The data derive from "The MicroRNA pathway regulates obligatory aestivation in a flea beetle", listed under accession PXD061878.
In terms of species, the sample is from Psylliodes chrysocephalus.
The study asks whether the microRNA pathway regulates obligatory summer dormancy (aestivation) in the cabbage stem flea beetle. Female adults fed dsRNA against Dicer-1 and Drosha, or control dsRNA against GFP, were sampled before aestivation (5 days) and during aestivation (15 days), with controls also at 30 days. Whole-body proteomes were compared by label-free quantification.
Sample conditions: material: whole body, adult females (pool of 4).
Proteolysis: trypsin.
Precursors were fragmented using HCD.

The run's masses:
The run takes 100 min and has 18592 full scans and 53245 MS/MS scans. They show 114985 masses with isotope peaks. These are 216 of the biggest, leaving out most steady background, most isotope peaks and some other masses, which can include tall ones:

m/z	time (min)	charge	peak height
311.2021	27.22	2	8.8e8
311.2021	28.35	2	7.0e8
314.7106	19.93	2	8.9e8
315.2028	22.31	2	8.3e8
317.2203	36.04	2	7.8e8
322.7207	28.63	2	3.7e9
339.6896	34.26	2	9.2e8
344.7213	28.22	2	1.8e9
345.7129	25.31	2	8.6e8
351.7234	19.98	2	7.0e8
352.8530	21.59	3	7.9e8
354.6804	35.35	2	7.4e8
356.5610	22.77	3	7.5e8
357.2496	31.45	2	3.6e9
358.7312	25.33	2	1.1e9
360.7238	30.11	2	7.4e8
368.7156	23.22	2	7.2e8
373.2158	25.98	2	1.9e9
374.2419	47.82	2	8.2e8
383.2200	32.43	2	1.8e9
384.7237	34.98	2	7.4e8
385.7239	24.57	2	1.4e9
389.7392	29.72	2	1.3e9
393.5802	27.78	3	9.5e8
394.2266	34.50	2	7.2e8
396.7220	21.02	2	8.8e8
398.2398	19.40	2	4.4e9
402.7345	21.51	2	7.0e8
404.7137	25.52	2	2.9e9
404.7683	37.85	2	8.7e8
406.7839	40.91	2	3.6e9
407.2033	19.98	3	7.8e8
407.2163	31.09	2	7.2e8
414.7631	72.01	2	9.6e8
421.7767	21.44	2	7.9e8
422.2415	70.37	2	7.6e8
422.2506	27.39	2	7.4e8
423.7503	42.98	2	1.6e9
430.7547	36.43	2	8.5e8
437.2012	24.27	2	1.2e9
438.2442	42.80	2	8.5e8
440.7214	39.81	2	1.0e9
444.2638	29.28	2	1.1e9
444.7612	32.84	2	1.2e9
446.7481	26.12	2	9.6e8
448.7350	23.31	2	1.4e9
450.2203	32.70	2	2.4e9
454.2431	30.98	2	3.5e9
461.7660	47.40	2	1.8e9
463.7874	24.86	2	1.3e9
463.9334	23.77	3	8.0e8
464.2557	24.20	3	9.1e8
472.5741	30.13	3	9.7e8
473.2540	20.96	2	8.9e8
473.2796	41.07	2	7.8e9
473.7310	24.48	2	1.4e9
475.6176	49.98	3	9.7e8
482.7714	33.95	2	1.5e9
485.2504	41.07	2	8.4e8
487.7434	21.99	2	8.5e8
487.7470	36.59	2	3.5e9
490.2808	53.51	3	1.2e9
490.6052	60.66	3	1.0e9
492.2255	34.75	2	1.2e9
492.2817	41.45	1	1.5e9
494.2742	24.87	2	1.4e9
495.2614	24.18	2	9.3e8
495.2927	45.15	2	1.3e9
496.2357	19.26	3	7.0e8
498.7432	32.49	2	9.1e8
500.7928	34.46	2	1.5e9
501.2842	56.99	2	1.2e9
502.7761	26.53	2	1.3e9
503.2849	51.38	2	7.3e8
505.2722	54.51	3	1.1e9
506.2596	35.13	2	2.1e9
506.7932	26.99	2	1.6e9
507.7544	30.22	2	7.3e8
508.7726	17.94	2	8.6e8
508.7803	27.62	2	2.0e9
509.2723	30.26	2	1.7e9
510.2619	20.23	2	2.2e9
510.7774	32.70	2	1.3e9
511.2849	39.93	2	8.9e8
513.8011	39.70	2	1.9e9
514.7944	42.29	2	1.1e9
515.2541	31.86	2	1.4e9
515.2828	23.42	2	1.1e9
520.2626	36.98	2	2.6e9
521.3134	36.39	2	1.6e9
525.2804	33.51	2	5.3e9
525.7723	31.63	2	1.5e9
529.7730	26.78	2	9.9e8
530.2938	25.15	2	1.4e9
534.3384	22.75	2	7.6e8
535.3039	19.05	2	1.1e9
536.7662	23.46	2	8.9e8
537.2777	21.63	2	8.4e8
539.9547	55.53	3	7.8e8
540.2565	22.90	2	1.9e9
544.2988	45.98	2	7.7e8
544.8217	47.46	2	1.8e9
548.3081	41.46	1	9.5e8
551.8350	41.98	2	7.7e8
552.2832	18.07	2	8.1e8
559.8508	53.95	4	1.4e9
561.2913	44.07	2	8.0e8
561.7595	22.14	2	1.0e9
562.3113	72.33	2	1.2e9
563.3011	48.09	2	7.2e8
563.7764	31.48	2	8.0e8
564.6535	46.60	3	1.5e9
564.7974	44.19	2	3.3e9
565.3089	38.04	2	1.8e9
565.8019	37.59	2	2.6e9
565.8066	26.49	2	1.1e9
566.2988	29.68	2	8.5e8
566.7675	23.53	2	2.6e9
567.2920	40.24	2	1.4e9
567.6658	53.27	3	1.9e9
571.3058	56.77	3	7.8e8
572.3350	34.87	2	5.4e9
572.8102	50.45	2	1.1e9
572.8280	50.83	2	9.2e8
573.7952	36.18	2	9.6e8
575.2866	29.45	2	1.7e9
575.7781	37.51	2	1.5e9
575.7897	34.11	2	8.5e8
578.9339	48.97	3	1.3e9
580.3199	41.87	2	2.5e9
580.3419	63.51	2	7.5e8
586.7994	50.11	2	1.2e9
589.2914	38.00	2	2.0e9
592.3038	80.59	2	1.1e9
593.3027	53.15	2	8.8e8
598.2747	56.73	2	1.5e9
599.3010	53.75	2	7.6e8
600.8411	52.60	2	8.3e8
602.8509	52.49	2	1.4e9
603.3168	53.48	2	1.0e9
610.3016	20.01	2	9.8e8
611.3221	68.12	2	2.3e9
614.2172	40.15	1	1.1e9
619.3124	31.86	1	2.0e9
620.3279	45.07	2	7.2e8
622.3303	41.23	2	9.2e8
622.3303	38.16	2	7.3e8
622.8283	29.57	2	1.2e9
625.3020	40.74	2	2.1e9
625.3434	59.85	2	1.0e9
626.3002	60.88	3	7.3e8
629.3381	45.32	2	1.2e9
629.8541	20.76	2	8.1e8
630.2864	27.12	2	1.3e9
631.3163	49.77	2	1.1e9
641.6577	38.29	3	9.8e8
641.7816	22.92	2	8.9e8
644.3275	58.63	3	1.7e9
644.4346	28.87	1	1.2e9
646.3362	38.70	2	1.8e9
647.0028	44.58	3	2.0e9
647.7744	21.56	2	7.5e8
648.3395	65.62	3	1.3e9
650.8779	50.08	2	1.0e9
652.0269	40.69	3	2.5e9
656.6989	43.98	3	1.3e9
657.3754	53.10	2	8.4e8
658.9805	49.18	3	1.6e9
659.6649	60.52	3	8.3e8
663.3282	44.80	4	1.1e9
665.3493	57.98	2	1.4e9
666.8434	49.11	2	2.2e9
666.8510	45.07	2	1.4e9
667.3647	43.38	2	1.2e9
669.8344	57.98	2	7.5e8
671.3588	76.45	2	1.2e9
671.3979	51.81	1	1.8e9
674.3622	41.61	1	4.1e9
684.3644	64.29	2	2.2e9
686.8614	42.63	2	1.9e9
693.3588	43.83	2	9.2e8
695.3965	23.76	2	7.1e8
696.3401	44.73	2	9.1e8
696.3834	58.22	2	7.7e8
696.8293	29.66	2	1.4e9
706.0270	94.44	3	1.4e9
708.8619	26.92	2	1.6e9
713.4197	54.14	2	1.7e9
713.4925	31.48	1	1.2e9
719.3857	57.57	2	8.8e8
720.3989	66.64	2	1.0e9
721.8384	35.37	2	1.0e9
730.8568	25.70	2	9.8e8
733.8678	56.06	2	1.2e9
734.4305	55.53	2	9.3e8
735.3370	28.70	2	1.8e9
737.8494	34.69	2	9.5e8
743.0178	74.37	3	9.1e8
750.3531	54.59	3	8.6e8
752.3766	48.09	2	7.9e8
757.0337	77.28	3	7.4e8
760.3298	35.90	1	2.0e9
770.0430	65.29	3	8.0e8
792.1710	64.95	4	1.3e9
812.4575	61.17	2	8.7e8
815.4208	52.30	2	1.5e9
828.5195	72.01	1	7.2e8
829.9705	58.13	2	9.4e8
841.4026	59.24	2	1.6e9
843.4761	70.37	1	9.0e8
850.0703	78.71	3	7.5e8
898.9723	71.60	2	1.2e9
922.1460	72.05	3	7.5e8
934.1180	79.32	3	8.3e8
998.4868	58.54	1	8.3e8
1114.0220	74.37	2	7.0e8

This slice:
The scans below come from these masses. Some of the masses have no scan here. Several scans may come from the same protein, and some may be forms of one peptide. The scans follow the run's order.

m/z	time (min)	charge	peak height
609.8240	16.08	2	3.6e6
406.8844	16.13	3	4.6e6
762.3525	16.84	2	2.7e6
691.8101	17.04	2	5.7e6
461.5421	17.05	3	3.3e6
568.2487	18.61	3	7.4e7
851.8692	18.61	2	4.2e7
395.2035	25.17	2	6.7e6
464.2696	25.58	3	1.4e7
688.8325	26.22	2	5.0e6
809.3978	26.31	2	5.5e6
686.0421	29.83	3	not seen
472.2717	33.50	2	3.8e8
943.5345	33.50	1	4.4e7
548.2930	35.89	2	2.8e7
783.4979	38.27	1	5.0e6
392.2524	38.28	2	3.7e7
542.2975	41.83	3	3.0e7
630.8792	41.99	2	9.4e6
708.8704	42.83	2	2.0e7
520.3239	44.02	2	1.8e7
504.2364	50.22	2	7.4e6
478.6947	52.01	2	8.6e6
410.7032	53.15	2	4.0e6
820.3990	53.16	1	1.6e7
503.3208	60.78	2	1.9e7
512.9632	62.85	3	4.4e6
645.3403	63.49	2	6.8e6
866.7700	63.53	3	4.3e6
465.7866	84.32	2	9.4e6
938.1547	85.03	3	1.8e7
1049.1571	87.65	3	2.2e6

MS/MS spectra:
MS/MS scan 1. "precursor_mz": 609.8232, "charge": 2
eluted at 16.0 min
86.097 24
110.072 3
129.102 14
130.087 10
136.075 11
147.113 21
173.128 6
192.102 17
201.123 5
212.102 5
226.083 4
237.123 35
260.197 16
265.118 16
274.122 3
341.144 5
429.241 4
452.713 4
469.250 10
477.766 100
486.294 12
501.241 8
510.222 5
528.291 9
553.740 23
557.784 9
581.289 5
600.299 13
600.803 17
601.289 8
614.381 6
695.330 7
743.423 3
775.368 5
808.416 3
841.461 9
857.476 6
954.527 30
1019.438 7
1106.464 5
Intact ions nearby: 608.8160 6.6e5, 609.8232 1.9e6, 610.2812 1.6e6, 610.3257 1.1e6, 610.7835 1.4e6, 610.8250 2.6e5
Ions assigned: 477.766 -> y8(2+), 237.123 -> a2, 954.527 -> y8, 86.097 -> imm. L/I, 147.113 -> y1, 265.118 -> b2, 260.197 -> y2, 129.102 -> y1-H2O, 486.294 -> y4, 136.075 -> imm. Y, 130.087 -> y1-NH3, 469.250 -> y8-NH3(2+), 528.291 -> y9(2+), 614.381 -> y5, 857.476 -> y7, 341.144 -> int. PNE, 212.102 -> int. PN, 429.241 -> y7(2+), 743.423 -> y6
Ranked matches:
* YTPNEKPEIK	confident

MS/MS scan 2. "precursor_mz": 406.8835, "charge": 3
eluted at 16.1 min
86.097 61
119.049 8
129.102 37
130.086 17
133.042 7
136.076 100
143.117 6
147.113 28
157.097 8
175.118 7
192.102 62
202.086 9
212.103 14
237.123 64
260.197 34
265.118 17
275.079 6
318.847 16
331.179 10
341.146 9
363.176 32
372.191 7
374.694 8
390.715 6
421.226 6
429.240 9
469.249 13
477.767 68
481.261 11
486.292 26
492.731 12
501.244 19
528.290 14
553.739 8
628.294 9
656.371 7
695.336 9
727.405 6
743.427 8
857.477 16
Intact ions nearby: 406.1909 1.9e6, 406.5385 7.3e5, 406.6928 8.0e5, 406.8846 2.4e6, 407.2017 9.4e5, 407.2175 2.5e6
Same neutral mass as scan 1, in a different charge state and at about the same time. Recurring here: that scan's y1, y2, y4, y6, y7, y7(2+), y8(2+) and y9(2+).
Ions assigned: 136.076 -> imm. Y, 477.767 -> y8(2+), 237.123 -> a2, 86.097 -> imm. L/I, 129.102 -> y1-H2O, 260.197 -> y2, 147.113 -> y1, 486.292 -> y4, 130.086 -> y1-NH3, 265.118 -> b2, 857.477 -> y7, 318.847 -> y8(3+), 528.290 -> y9(2+), 212.103 -> int. PN, 469.249 -> y8-NH3(2+), 429.240 -> y7(2+), 341.146 -> int. PNE, 695.336 -> int. PNEKPE, 743.427 -> y6, 372.191 -> int. NEK
Ranked matches:
* YTPNEKPEIK	confident

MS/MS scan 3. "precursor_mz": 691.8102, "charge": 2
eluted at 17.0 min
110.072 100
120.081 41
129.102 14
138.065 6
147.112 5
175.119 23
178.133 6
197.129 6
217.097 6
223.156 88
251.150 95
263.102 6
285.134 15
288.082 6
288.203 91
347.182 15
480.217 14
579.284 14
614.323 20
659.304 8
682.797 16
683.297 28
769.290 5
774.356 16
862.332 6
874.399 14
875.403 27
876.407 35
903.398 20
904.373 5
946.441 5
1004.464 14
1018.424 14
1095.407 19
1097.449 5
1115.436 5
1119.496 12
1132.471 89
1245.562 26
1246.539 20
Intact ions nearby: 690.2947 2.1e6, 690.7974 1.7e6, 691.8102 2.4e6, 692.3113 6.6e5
Ions assigned: 110.072 -> imm. H, 251.150 -> b2, 288.203 -> y2, 1132.471 -> y9, 223.156 -> a2, 683.297 -> precursor-NH3(2+), 1245.562 -> y10, 175.119 -> y1, 614.323 -> y5, 903.398 -> y7, 1095.407 -> b9, 774.356 -> y6, 682.797 -> precursor-H2O(2+), 347.182 -> b3-H2O, 1018.424 -> y8, 480.217 -> b4, 769.290 -> b6, 1115.436 -> y9-NH3
Ranked matches:
* HLNDEC[Carbamidomethyl]PNDLR	confident

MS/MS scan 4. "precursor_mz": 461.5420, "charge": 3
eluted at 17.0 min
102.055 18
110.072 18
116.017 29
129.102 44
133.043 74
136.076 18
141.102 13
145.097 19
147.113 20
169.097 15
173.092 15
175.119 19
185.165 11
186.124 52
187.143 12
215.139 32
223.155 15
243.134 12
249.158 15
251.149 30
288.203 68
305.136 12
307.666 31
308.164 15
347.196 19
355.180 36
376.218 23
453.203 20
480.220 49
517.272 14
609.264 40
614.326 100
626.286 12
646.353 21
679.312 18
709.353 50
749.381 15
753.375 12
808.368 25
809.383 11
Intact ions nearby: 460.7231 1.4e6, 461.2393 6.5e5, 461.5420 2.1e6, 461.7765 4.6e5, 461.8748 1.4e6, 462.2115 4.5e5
Same neutral mass as scan 3, at another charge and at about the same time. Shared peaks include scan 3's b2, b4, y1, y2 and y5.
Ions assigned: 614.326 -> y5, 133.043 -> imm. C(cam), 288.203 -> y2, 480.220 -> b4, 609.264 -> b5, 307.666 -> y5(2+), 251.149 -> b2, 175.119 -> y1, 102.055 -> imm. E, 110.072 -> imm. H, 223.155 -> a2, 517.272 -> y4, 305.136 -> b5(2+)
Ranked matches:
* HLNDEC[Carbamidomethyl]PNDLR	confident

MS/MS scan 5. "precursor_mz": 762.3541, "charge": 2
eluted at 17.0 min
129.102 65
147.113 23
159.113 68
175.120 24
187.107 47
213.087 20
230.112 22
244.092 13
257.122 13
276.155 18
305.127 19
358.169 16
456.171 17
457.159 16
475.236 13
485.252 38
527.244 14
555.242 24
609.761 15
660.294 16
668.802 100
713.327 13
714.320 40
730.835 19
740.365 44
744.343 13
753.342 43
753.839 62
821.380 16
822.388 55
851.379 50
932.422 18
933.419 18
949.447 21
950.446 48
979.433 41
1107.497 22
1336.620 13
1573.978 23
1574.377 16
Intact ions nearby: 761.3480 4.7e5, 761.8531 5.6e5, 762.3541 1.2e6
Ions assigned: 668.802 -> y10(2+), 159.113 -> a2, 753.839 -> precursor-NH3(2+) 13C, 851.379 -> y6, 187.107 -> b2, 753.342 -> precursor-NH3(2+), 979.433 -> y7, 714.320 -> y5, 485.252 -> y3, 175.120 -> y1, 1107.497 -> y8, 230.112 -> int. TQ, 358.169 -> int. TQQ, 660.294 -> y10-NH3(2+), 609.761 -> y9-NH3(2+), 527.244 -> b5-NH3, 1336.620 -> y10, 257.122 -> int. QQ
Ranked matches:
* SVTQQQHNDFYR selected as M+1	confident

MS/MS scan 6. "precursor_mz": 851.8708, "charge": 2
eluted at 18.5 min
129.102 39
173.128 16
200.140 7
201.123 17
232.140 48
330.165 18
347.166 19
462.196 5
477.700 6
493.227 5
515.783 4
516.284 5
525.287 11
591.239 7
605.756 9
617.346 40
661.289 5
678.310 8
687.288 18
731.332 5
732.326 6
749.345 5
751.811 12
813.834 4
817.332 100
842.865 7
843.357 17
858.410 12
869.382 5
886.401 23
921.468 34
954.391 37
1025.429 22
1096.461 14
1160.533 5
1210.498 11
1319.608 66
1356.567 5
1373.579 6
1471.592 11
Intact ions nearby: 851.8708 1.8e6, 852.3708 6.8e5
Ions assigned: 817.332 -> y7, 232.140 -> y2, 954.391 -> y8, 886.401 -> b8, 1025.429 -> y9, 347.166 -> y3, 687.288 -> y12(2+), 330.165 -> b3, 201.123 -> b2, 843.357 -> precursor-NH3(2+), 173.128 -> a2, 1096.461 -> y10, 751.811 -> y13(2+), 858.410 -> a8, 1210.498 -> y11, 1471.592 -> b13, 605.756 -> y11(2+), 678.310 -> b6, 842.865 -> precursor-H2O(2+), 591.239 -> y5, 477.700 -> y8(2+), 732.326 -> b7-NH3, 1373.579 -> y12, 462.196 -> y4, 749.345 -> b7, 1356.567 -> b12, 493.227 -> b4, 661.289 -> b6-NH3, 869.382 -> b8-NH3, 731.332 -> b7-H2O
Ranked matches:
* SLEYNAAHPEEDDGR	confident

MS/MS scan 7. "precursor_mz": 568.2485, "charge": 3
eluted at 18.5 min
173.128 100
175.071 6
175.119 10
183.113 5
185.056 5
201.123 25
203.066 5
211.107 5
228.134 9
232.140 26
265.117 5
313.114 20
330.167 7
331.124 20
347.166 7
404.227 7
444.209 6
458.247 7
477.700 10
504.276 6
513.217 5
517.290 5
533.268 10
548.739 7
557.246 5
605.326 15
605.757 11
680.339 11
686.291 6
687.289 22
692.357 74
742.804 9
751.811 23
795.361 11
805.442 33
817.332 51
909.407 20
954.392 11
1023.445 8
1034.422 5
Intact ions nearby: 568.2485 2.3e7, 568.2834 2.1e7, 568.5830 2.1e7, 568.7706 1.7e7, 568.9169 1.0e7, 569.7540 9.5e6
The same neutral mass as scan 6, in a different charge state and at about the same time. Shared peaks include that scan's y2, y3, y7, y8, y8(2+), y11(2+), y12(2+) and y13(2+).
Ions assigned: 173.128 -> a2, 817.332 -> y7, 232.140 -> y2, 201.123 -> b2, 751.811 -> y13(2+), 687.289 -> y12(2+), 954.392 -> y8, 605.757 -> y11(2+), 175.119 -> y1, 477.700 -> y8(2+), 742.804 -> y13-H2O(2+), 347.166 -> y3, 330.167 -> b3, 548.739 -> y10(2+), 513.217 -> y9(2+), 183.113 -> b2-H2O
Ranked matches:
* SLEYNAAHPEEDDGR	confident
Likely co-fragmented peptide: LNNDFEQTR [z=2] - 228.134 -> b2, 404.227 -> y3, 533.268 -> y4, 680.339 -> y5, 795.361 -> y6, 909.407 -> y7, 1023.445 -> y8

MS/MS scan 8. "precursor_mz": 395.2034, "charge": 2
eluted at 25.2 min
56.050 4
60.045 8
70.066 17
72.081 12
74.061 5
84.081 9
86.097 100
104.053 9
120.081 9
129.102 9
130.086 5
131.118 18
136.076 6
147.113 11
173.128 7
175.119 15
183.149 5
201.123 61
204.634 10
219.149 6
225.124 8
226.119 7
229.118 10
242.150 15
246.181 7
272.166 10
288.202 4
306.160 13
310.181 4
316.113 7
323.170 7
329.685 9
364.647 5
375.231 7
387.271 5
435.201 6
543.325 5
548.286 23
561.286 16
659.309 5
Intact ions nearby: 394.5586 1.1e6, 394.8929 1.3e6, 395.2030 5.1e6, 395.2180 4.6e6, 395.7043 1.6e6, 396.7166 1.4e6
Ions assigned: -
Ranked matches: unassigned

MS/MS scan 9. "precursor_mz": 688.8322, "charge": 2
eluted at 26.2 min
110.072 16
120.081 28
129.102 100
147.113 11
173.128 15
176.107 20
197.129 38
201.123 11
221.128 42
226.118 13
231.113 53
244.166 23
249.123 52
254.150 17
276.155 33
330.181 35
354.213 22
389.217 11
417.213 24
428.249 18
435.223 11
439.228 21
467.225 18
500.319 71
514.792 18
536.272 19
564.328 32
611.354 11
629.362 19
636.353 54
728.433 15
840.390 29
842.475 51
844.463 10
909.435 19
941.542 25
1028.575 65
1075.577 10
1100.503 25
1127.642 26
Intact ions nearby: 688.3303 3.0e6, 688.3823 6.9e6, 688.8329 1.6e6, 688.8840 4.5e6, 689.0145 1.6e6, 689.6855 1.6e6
Ions assigned: 197.129 -> b2-H2O, 276.155 -> y2, 840.390 -> b7, 120.081 -> imm. F, 1100.503 -> b9, 439.228 -> a4, 536.272 -> y4, 909.435 -> y7, 467.225 -> b4, 110.072 -> imm. H
Ranked matches:
* ITDHPEFPYKE selected as M+1	tentative

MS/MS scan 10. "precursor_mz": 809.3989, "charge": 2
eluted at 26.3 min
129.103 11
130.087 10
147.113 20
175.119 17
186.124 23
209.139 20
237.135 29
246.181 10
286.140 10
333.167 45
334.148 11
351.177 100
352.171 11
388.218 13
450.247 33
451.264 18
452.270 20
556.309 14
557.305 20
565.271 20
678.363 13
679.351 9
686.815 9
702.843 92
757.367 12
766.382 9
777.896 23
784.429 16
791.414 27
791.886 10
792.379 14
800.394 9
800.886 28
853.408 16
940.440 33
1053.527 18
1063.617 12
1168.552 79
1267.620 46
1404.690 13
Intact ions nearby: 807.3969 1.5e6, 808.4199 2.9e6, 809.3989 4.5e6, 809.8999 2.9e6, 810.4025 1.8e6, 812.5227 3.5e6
Ions assigned: 351.177 -> b3, 702.843 -> y13(2+), 1168.552 -> y11, 1267.620 -> y12, 333.167 -> b3-H2O, 450.247 -> b4, 940.440 -> y9, 237.135 -> int. VH, 800.886 -> precursor-NH3(2+), 186.124 -> a2, 209.139 -> int. VH-CO, 565.271 -> b5, 147.113 -> y1, 1053.527 -> y10, 853.408 -> y8, 678.363 -> b6, 1404.690 -> y13, 129.103 -> y1-H2O, 334.148 -> b3-NH3, 130.087 -> y1-NH3, 246.181 -> y2, 800.394 -> precursor-H2O(2+), 766.382 -> y7, 679.351 -> y6, 686.815 -> b13(2+)
Ranked matches:
* NVHVDLSSSSMNTVK	confident

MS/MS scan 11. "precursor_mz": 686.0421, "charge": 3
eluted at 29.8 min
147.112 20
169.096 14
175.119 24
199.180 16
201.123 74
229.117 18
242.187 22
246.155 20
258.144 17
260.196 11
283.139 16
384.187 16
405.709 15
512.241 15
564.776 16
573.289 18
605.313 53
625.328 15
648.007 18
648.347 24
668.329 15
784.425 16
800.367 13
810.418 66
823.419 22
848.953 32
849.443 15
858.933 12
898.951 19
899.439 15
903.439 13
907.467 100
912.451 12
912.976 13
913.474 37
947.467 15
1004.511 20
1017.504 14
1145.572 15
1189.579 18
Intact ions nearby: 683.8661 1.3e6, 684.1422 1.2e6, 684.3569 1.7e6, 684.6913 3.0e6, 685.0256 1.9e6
Ions assigned: 907.467 -> y15(2+), 810.418 -> y6, 605.313 -> y15(3+), 648.347 -> y16(3+) 13C, 242.187 -> b2, 823.419 -> y13(2+), 147.112 -> y1, 898.951 -> y15-NH3(2+), 648.007 -> y16(3+), 1189.579 -> y9, 258.144 -> y2-NH3, 384.187 -> int. PANT, 283.139 -> int. PAN, 512.241 -> int. PANTQ, 625.328 -> int. PANTQI, 947.467 -> y7, 405.709 -> y6(2+), 858.933 -> y14(2+)
Ranked matches:
* IKPANTQIELHPYFQQK selected as M+1	fairly confident

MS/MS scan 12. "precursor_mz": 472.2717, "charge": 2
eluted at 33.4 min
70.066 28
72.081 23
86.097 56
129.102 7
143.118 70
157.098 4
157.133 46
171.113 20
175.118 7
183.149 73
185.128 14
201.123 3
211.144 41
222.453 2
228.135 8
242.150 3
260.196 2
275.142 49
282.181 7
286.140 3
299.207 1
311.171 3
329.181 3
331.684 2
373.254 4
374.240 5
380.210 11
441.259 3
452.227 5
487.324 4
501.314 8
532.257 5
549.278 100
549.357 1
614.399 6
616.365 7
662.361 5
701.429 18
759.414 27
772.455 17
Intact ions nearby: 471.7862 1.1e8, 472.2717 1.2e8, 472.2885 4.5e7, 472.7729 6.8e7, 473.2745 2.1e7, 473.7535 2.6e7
Ions assigned: 549.278 -> y5, 183.149 -> int. LP-CO, 86.097 -> imm. L/I, 275.142 -> y5(2+), 157.133 -> a2, 211.144 -> int. LP, 70.066 -> imm. P, 759.414 -> y7, 185.128 -> b2, 380.210 -> y7(2+), 282.181 -> b3, 175.118 -> y1, 662.361 -> y6, 452.227 -> y4, 532.257 -> y5-NH3, 331.684 -> y6(2+)
Ranked matches:
* ALPLPGGYR	fairly confident
Likely co-fragmented peptide: AVGVELNLK [z=2] - 171.113 -> b2, 228.135 -> b3, 260.196 -> y2, 374.240 -> y3, 487.324 -> y4, 616.365 -> y5, 772.455 -> y7

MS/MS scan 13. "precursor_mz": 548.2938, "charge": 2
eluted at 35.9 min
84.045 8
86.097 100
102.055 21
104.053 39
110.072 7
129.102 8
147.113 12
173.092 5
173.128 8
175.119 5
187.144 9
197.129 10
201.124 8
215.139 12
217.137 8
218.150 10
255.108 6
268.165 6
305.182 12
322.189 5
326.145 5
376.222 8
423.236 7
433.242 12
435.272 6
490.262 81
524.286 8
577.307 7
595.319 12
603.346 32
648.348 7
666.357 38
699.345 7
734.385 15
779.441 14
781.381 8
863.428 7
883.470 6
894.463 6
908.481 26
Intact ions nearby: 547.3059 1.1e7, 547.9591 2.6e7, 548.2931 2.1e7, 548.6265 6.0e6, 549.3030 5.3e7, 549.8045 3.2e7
Ions assigned: 86.097 -> imm. L/I, 104.053 -> imm. M, 734.385 -> y7, 215.139 -> b2, 147.113 -> y1, 305.182 -> y3, 197.129 -> b2-H2O, 218.150 -> y2, 187.144 -> a2, 129.102 -> y1-H2O, 201.124 -> y2-NH3
Ranked matches:
* TIFNMALSAK	tentative
* VTLNEYLSR selected as M+1	doubtful
The fragments do not clearly separate these candidates.

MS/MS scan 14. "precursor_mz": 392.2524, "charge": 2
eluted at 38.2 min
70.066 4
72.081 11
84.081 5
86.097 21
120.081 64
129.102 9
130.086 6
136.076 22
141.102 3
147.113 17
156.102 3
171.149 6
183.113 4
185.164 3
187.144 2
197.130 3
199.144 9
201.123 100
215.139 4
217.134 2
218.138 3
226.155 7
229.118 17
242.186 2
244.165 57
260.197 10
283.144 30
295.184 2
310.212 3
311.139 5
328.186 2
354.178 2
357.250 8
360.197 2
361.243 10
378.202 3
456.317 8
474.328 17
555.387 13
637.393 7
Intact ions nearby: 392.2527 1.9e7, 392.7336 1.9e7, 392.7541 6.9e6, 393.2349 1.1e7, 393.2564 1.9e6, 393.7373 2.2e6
Ions assigned: 201.123 -> a2, 244.165 -> y2, 86.097 -> imm. L/I, 229.118 -> b2, 147.113 -> y1, 555.387 -> y5, 72.081 -> imm. V, 199.144 -> int. VV, 129.102 -> y1-H2O, 357.250 -> y3, 456.317 -> y4, 637.393 -> b6, 226.155 -> y2-H2O, 130.086 -> y1-NH3, 171.149 -> int. VV-CO, 84.081 -> imm. K-NH3, 70.066 -> imm. P, 310.212 -> int. VIP, 328.186 -> b3
Ranked matches:
* DIVVIPK	confident

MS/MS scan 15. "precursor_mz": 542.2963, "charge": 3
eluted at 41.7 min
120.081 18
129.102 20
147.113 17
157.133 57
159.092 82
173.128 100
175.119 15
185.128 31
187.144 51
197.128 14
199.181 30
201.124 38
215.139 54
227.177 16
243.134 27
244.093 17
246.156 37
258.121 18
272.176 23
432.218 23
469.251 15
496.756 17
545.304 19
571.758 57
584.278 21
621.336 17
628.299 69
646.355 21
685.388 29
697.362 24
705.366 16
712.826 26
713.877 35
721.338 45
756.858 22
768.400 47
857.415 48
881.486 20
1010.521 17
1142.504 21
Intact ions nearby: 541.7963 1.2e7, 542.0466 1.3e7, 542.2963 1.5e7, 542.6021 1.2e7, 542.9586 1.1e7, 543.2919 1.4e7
Ions assigned: 159.092 -> imm. W, 215.139 -> b2, 187.144 -> a2, 545.304 -> y4, 705.366 -> y12(2+), 175.119 -> y1, 197.128 -> b2-H2O
Ranked matches:
* TIGISNWGIHQIER selected as M+1	tentative

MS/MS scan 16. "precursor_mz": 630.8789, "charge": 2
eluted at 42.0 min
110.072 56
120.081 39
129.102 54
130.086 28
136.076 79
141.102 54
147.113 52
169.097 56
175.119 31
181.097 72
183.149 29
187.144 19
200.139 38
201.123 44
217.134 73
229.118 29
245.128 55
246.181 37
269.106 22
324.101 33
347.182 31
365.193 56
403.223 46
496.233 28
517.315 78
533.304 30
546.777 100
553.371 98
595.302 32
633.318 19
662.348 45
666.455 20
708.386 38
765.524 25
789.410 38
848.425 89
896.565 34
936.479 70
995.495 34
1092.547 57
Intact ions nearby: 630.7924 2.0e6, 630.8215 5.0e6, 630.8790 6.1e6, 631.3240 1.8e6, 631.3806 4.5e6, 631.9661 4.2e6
Ions assigned: 553.371 -> y5, 517.315 -> y9(2+), 110.072 -> imm. H, 365.193 -> b3, 129.102 -> y1-H2O, 147.113 -> y1, 403.223 -> b7(2+), 200.139 -> a2, 708.386 -> b6, 246.181 -> y2, 896.565 -> y8, 595.302 -> b5, 347.182 -> b3-H2O, 496.233 -> b4, 130.086 -> y1-NH3, 765.524 -> y7, 666.455 -> y6
Ranked matches:
* NIHMVIPPIVK	confident

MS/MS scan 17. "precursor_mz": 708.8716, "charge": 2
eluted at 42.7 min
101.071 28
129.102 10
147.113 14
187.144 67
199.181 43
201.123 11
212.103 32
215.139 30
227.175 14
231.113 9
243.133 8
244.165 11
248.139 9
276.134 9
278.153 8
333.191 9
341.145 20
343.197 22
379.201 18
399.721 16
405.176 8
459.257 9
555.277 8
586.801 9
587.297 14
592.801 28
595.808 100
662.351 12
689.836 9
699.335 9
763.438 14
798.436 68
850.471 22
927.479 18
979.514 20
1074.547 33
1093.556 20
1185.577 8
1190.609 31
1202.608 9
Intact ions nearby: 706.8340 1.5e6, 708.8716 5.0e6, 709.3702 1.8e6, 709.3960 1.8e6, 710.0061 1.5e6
Ions assigned: 798.436 -> y7, 187.144 -> a2, 1074.547 -> y9, 215.139 -> b2, 101.071 -> imm. Q, 592.801 -> y10-H2O(2+), 343.197 -> b3, 927.479 -> y8, 399.721 -> y7(2+), 147.113 -> y1, 244.165 -> y2, 129.102 -> y1-H2O, 276.134 -> int. QF, 699.335 -> b6-NH3, 459.257 -> y4, 248.139 -> int. QF-CO, 1202.608 -> y10, 405.176 -> int. QFE, 555.277 -> int. PLENT, 1185.577 -> y10-NH3, 243.133 -> int. LE
Ranked matches:
* TLQFEPLENTPK	confident
Likely co-fragmented peptide: IIPNESGTLITMK [z=2] - 227.175 -> b2, 278.153 -> y2, 379.201 -> y3, 763.438 -> y7, 850.471 -> y8, 979.514 -> y9, 1093.556 -> y10, 1190.609 -> y11

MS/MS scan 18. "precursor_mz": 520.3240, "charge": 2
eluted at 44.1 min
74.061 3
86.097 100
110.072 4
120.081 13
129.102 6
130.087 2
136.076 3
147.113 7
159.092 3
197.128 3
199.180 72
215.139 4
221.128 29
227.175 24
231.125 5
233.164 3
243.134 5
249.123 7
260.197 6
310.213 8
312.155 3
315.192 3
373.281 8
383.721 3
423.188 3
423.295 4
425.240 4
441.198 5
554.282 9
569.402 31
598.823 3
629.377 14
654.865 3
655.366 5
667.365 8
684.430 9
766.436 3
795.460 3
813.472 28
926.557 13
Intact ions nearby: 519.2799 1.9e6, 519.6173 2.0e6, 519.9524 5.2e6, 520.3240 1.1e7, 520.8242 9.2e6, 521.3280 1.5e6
Ions assigned: 86.097 -> imm. L/I, 199.180 -> a2, 569.402 -> y5, 813.472 -> y7, 227.175 -> b2, 926.557 -> y8, 684.430 -> y6, 310.213 -> int. PVL, 373.281 -> y3, 667.365 -> b6, 147.113 -> y1, 129.102 -> y1-H2O, 260.197 -> y2, 441.198 -> int. EDPV, 243.134 -> int. LE, 425.240 -> int. DPVL, 215.139 -> int. LE-CO, 423.295 -> int. PVLI, 312.155 -> int. DPV, 197.128 -> int. PV, 795.460 -> y7-H2O, 130.087 -> y1-NH3
Ranked matches:
* ILEDPVLIK	confident

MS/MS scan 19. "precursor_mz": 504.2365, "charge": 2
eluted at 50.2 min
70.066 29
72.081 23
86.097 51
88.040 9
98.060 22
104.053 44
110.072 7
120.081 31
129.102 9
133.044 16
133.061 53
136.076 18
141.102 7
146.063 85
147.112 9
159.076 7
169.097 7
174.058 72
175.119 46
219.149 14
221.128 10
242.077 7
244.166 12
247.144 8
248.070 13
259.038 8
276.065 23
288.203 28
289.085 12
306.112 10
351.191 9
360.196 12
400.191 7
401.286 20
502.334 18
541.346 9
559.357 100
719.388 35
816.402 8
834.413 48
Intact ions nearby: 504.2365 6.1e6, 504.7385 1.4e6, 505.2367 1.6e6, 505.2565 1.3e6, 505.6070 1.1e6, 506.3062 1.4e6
Ions assigned: -
Ranked matches: unassigned

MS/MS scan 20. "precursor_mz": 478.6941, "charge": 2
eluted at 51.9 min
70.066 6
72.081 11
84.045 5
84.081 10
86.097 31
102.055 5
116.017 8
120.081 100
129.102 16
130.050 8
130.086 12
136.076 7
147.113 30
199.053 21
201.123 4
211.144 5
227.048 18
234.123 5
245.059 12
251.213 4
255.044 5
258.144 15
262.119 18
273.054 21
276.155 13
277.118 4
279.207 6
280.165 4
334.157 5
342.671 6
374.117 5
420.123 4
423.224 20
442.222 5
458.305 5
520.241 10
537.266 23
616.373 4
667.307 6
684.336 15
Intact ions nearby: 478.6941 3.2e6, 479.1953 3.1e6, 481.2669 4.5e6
Ions assigned: 120.081 -> imm. F, 147.113 -> y1, 537.266 -> y4, 273.054 -> b2, 423.224 -> y3, 262.119 -> int. FN, 129.102 -> y1-H2O, 258.144 -> y2-H2O, 684.336 -> y5, 276.155 -> y2, 130.086 -> y1-NH3, 245.059 -> a2, 84.081 -> imm. K-NH3, 520.241 -> y4-NH3, 116.017 -> a1, 342.671 -> y5(2+), 667.307 -> y5-NH3, 255.044 -> b2-H2O, 84.045 -> imm. E-H2O, 234.123 -> int. FN-CO, 334.157 -> y5-NH3(2+), 102.055 -> imm. E, 277.118 -> int. EF, 420.123 -> b3
Ranked matches:
* C[Pyro-carbamidomethyl]EFNFEK	leaning

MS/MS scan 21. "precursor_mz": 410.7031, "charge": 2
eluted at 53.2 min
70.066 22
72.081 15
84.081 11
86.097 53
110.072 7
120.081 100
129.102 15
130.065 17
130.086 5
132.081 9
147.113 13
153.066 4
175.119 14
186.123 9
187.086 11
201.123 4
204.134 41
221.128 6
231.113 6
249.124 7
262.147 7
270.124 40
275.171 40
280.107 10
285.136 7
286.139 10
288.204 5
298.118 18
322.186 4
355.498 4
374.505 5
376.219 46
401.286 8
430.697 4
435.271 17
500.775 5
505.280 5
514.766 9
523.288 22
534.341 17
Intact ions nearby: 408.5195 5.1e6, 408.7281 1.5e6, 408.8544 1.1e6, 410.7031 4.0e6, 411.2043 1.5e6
Ions assigned: 120.081 -> imm. F, 376.219 -> y4, 204.134 -> y2, 275.171 -> y3, 270.124 -> a2, 523.288 -> y5, 298.118 -> b2, 129.102 -> y1-H2O, 147.113 -> y1, 84.081 -> imm. K-NH3, 280.107 -> b2-H2O, 186.123 -> y2-H2O, 249.124 -> int. FT, 262.147 -> y5(2+), 221.128 -> int. FT-CO, 231.113 -> int. FT-H2O, 505.280 -> y5-H2O, 130.086 -> y1-NH3
Ranked matches:
* [Gln->pyro-Glu]-QWFTAGK	confident

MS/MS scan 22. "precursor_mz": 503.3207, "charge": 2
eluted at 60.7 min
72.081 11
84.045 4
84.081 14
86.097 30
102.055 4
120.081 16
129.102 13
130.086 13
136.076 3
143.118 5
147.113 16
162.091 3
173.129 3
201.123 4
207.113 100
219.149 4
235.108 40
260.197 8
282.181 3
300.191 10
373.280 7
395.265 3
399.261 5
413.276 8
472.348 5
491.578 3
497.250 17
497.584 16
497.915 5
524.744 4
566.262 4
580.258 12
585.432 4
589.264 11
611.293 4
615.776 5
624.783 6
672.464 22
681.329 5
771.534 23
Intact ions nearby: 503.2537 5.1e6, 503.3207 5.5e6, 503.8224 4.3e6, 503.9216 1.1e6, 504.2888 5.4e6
Ions assigned: 207.113 -> a2, 235.108 -> b2, 86.097 -> imm. L/I, 771.534 -> y7, 672.464 -> y6, 120.081 -> imm. F, 147.113 -> y1, 84.081 -> imm. K-NH3, 129.102 -> y1-H2O, 130.086 -> y1-NH3, 72.081 -> imm. V, 300.191 -> int. VSI, 413.276 -> int. SIVL, 260.197 -> y2, 373.280 -> y3, 472.348 -> y4, 399.261 -> int. VSIV, 201.123 -> int. SI, 585.432 -> y5, 173.129 -> int. SI-CO, 282.181 -> int. VSI-H2O
Ranked matches:
* SFVSIVLLK	confident

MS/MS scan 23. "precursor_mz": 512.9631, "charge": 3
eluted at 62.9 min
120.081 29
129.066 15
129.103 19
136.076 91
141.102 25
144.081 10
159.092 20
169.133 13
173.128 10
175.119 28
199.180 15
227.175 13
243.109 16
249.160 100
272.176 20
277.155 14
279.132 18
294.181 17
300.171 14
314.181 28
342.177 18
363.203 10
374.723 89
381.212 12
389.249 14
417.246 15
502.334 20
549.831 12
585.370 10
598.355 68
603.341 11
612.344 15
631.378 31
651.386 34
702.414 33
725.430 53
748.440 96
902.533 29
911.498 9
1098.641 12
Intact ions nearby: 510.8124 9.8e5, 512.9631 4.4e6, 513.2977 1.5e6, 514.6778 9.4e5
Ions assigned: 598.355 -> y11(2+), 702.414 -> y6, 631.378 -> y5, 902.533 -> y8, 175.119 -> y1, 314.181 -> a5, 502.334 -> y4, 342.177 -> b5, 294.181 -> int. VPP, 243.109 -> b4, 129.066 -> b2, 389.249 -> y3, 549.831 -> y10(2+), 1098.641 -> y10, 381.212 -> int. PPVS
Ranked matches:
* GAGGVPPVSLAEITLR	confident

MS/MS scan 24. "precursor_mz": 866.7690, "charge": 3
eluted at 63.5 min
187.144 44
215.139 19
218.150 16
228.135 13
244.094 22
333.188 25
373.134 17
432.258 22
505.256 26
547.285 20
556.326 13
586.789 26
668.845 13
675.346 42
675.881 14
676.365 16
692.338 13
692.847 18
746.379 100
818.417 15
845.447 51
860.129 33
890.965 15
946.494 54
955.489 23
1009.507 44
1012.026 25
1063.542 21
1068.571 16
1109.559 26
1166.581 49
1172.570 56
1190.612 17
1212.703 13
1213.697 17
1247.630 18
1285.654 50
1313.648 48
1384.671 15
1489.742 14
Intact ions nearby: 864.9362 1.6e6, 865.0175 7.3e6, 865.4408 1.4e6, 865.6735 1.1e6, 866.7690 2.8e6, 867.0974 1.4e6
Ions assigned: 746.379 -> y7, 1172.570 -> b10, 946.494 -> y9, 845.447 -> y8, 1285.654 -> b11, 1166.581 -> y11, 1313.648 -> y12, 1009.507 -> b9, 675.346 -> y6, 586.789 -> b10(2+), 505.256 -> b9(2+), 1109.559 -> y10, 333.188 -> y3, 244.094 -> int. DQ, 432.258 -> y4, 547.285 -> y5, 1489.742 -> b13, 228.135 -> int. QV
Ranked matches:
* AIRPDQVNDYIFGYTVAQDVSAR	confident

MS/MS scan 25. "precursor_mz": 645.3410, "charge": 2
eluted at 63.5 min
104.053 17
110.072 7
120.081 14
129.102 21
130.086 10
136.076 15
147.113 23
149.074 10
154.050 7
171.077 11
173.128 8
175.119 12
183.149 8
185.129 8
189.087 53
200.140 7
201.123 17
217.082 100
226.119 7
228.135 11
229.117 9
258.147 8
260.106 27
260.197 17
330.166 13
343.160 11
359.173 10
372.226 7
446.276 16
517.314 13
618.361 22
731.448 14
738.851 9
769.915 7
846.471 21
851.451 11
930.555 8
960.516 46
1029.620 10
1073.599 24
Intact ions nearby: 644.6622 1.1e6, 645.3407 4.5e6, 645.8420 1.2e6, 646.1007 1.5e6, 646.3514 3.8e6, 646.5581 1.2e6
Ions assigned: 217.082 -> b2, 189.087 -> a2, 960.516 -> y8, 1073.599 -> y9, 147.113 -> y1, 618.361 -> y5, 129.102 -> y1-H2O, 846.471 -> y7, 201.123 -> int. DL-CO, 260.197 -> y2, 446.276 -> y3, 731.448 -> y6, 517.314 -> y4, 330.166 -> b3, 228.135 -> int. IN, 343.160 -> int. IND, 359.173 -> int. TAW, 130.086 -> y1-NH3, 229.117 -> int. DL, 200.140 -> int. IN-CO
Ranked matches:
* SEINDLTAWIK	confident

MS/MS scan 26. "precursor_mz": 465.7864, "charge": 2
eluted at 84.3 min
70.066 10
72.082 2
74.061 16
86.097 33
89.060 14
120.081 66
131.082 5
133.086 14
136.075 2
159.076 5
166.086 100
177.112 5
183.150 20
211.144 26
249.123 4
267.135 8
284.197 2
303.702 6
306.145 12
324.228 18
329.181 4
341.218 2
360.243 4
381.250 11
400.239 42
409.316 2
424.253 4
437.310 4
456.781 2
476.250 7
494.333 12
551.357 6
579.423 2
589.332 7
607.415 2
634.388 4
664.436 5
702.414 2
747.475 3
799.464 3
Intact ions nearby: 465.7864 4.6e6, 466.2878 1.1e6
Ions assigned: 166.086 -> y1, 120.081 -> imm. F, 86.097 -> imm. L/I, 211.144 -> b2, 183.150 -> a2, 324.228 -> b3, 74.061 -> imm. T, 306.145 -> y3-H2O, 494.333 -> b5, 381.250 -> int. PIIG, 70.066 -> imm. P, 267.135 -> y2, 589.332 -> y6-H2O, 476.250 -> y5-H2O, 551.357 -> int. PIIGLG, 159.076 -> int. GT, 664.436 -> b7, 131.082 -> int. GT-CO, 437.310 -> b4, 249.123 -> y2-H2O, 329.181 -> int. GLGT, 799.464 -> y8-H2O, 747.475 -> b8-H2O, 409.316 -> a4, 284.197 -> int. IIG, 607.415 -> b6, 456.781 -> precursor-H2O(2+), 341.218 -> int. IGLG, 579.423 -> a6, 702.414 -> y7-H2O
Ranked matches:
* IPIIGLGTF	confident

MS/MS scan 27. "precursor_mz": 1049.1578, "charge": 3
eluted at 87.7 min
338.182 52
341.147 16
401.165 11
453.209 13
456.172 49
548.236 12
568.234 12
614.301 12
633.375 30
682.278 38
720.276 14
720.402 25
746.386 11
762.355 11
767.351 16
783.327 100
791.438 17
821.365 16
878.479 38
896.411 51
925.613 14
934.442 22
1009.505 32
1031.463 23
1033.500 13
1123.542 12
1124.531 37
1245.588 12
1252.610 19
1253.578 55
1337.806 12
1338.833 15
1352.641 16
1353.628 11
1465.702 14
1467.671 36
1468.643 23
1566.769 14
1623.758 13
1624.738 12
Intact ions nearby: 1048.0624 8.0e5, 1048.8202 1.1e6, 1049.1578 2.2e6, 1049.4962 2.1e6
Ions assigned: 783.327 -> y6, 1253.578 -> y10, 338.182 -> y2, 896.411 -> y7, 456.172 -> int. PNED, 682.278 -> y5, 1124.531 -> y9, 1467.671 -> y12, 1009.505 -> y8, 1031.463 -> b9, 1352.641 -> y11, 341.147 -> int. PNE, 720.276 -> b6, 1623.758 -> y14, 453.209 -> y3, 1245.588 -> b11, 568.234 -> y4, 401.165 -> int. EGVD
Ranked matches:
* YTPNEDPTITLFEGVDVEDLITNDDYR selected as M+1	confident

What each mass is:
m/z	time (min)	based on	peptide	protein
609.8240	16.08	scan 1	YTPNEKPEIK	Ig-like domain-containing protein (A0A9P0GDE6)
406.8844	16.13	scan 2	YTPNEKPEIK	Ig-like domain-containing protein (A0A9P0GDE6)
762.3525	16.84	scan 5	SVTQQQHNDFYR selected as M+1	Heat shock protein 75 kDa, mitochondrial (A0A9P0D3U9)
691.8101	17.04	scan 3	HLNDEC[Carbamidomethyl]PNDLR	Pathogenesis-related protein 5-like (A0A9P0CP84)
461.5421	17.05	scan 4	HLNDEC[Carbamidomethyl]PNDLR	Pathogenesis-related protein 5-like (A0A9P0CP84)
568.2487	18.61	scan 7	SLEYNAAHPEEDDGR	Uncharacterized protein (A0A9P0G9E7)
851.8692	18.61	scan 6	SLEYNAAHPEEDDGR	Uncharacterized protein (A0A9P0G9E7)
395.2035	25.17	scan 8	unknown	-
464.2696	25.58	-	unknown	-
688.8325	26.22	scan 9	ITDHPEFPYKE selected as M+1 (uncertain)	NADP-dependent oxidoreductase domain-containing protein (A0A9P0G430), if the peptide is right
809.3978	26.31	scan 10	NVHVDLSSSSMNTVK	Ig-like domain-containing protein (A0A9P0GDE6)
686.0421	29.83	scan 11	IKPANTQIELHPYFQQK selected as M+1	NADP-dependent oxidoreductase domain-containing protein (A0A9P0G430)
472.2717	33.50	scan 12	ALPLPGGYR	Uncharacterized protein (A0A9P0G9E7)
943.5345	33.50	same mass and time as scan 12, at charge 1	ALPLPGGYR	Uncharacterized protein (A0A9P0G9E7)
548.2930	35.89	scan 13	TIFNMALSAK (only a guess)	Long-chain-fatty-acid--CoA ligase (A0A9P0D4G9), if the peptide is right
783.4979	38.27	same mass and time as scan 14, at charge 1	DIVVIPK	NADP-dependent oxidoreductase domain-containing protein (A0A9P0G430)
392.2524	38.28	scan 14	DIVVIPK	NADP-dependent oxidoreductase domain-containing protein (A0A9P0G430)
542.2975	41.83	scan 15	TIGISNWGIHQIER selected as M+1 (only a guess)	NADP-dependent oxidoreductase domain-containing protein (A0A9P0G430), if the peptide is right
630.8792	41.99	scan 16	NIHMVIPPIVK	Ig-like domain-containing protein (A0A9P0GDE6)
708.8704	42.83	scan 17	TLQFEPLENTPK	Ig-like domain-containing protein (A0A9P0GDE6)
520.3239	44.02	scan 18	ILEDPVLIK	NADP-dependent oxidoreductase domain-containing protein (A0A9P0G430)
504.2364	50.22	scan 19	unknown	-
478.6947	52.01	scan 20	C[Pyro-carbamidomethyl]EFNFEK (uncertain)	Ig-like domain-containing protein (A0A9P0GDE6), if the peptide is right
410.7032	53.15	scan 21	[Gln->pyro-Glu]-QWFTAGK	NADP-dependent oxidoreductase domain-containing protein (A0A9P0G430)
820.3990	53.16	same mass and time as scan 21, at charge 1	[Gln->pyro-Glu]-QWFTAGK	NADP-dependent oxidoreductase domain-containing protein (A0A9P0G430)
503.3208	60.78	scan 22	SFVSIVLLK	Ig-like domain-containing protein (A0A9P0GDE6)
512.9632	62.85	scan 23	GAGGVPPVSLAEITLR	Pathogenesis-related protein 5-like (A0A9P0CP84)
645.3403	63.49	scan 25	SEINDLTAWIK	Heat shock protein 75 kDa, mitochondrial (A0A9P0D3U9)
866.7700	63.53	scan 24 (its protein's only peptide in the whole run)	AIRPDQVNDYIFGYTVAQDVSAR	Fumarylacetoacetase-like C-terminal domain-containing protein (A0A9P0DC59) (rests on one peptide)
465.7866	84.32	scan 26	IPIIGLGTF	NADP-dependent oxidoreductase domain-containing protein (A0A9P0G430)
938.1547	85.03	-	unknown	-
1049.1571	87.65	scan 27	YTPNEDPTITLFEGVDVEDLITNDDYR selected as M+1	Ig-like domain-containing protein (A0A9P0GDE6)

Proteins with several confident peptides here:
- Scans 1, 2, 10, 16, 17, 22 and 27: 6 peptides of Ig-like domain-containing protein (PSYICH_LOCUS12261, A0A9P0GDE6). These scans cover residues 65-74, 80-94, 125-147 and 293-328 of its 510 residues. Scan 20 may belong here too.
- Scans 3, 4 and 23: 2 peptides of Pathogenesis-related protein 5-like (PSYICH_LOCUS6221, A0A9P0CP84). These scans cover residues 98-113 and 157-167 of its 246 residues.
- Scans 5 and 25: 2 peptides of Heat shock protein 75 kDa, mitochondrial (PSYICH_LOCUS14607, A0A9P0D3U9). These scans cover residues 295-306 and 563-573 of its 690 residues.
- Scans 6, 7 and 12: 2 peptides of Uncharacterized protein (PSYICH_LOCUS6100, A0A9P0G9E7). These scans cover residues 116-139 of its 141 residues.
- Scans 11, 14, 18, 21 and 26: 5 peptides of NADP-dependent oxidoreductase domain-containing protein (PSYICH_LOCUS2307, A0A9P0G430). These scans cover residues 11-19, 60-66, 169-185, 226-234 and 255-261 of its 318 residues. Scans 9 and 15 may belong here too.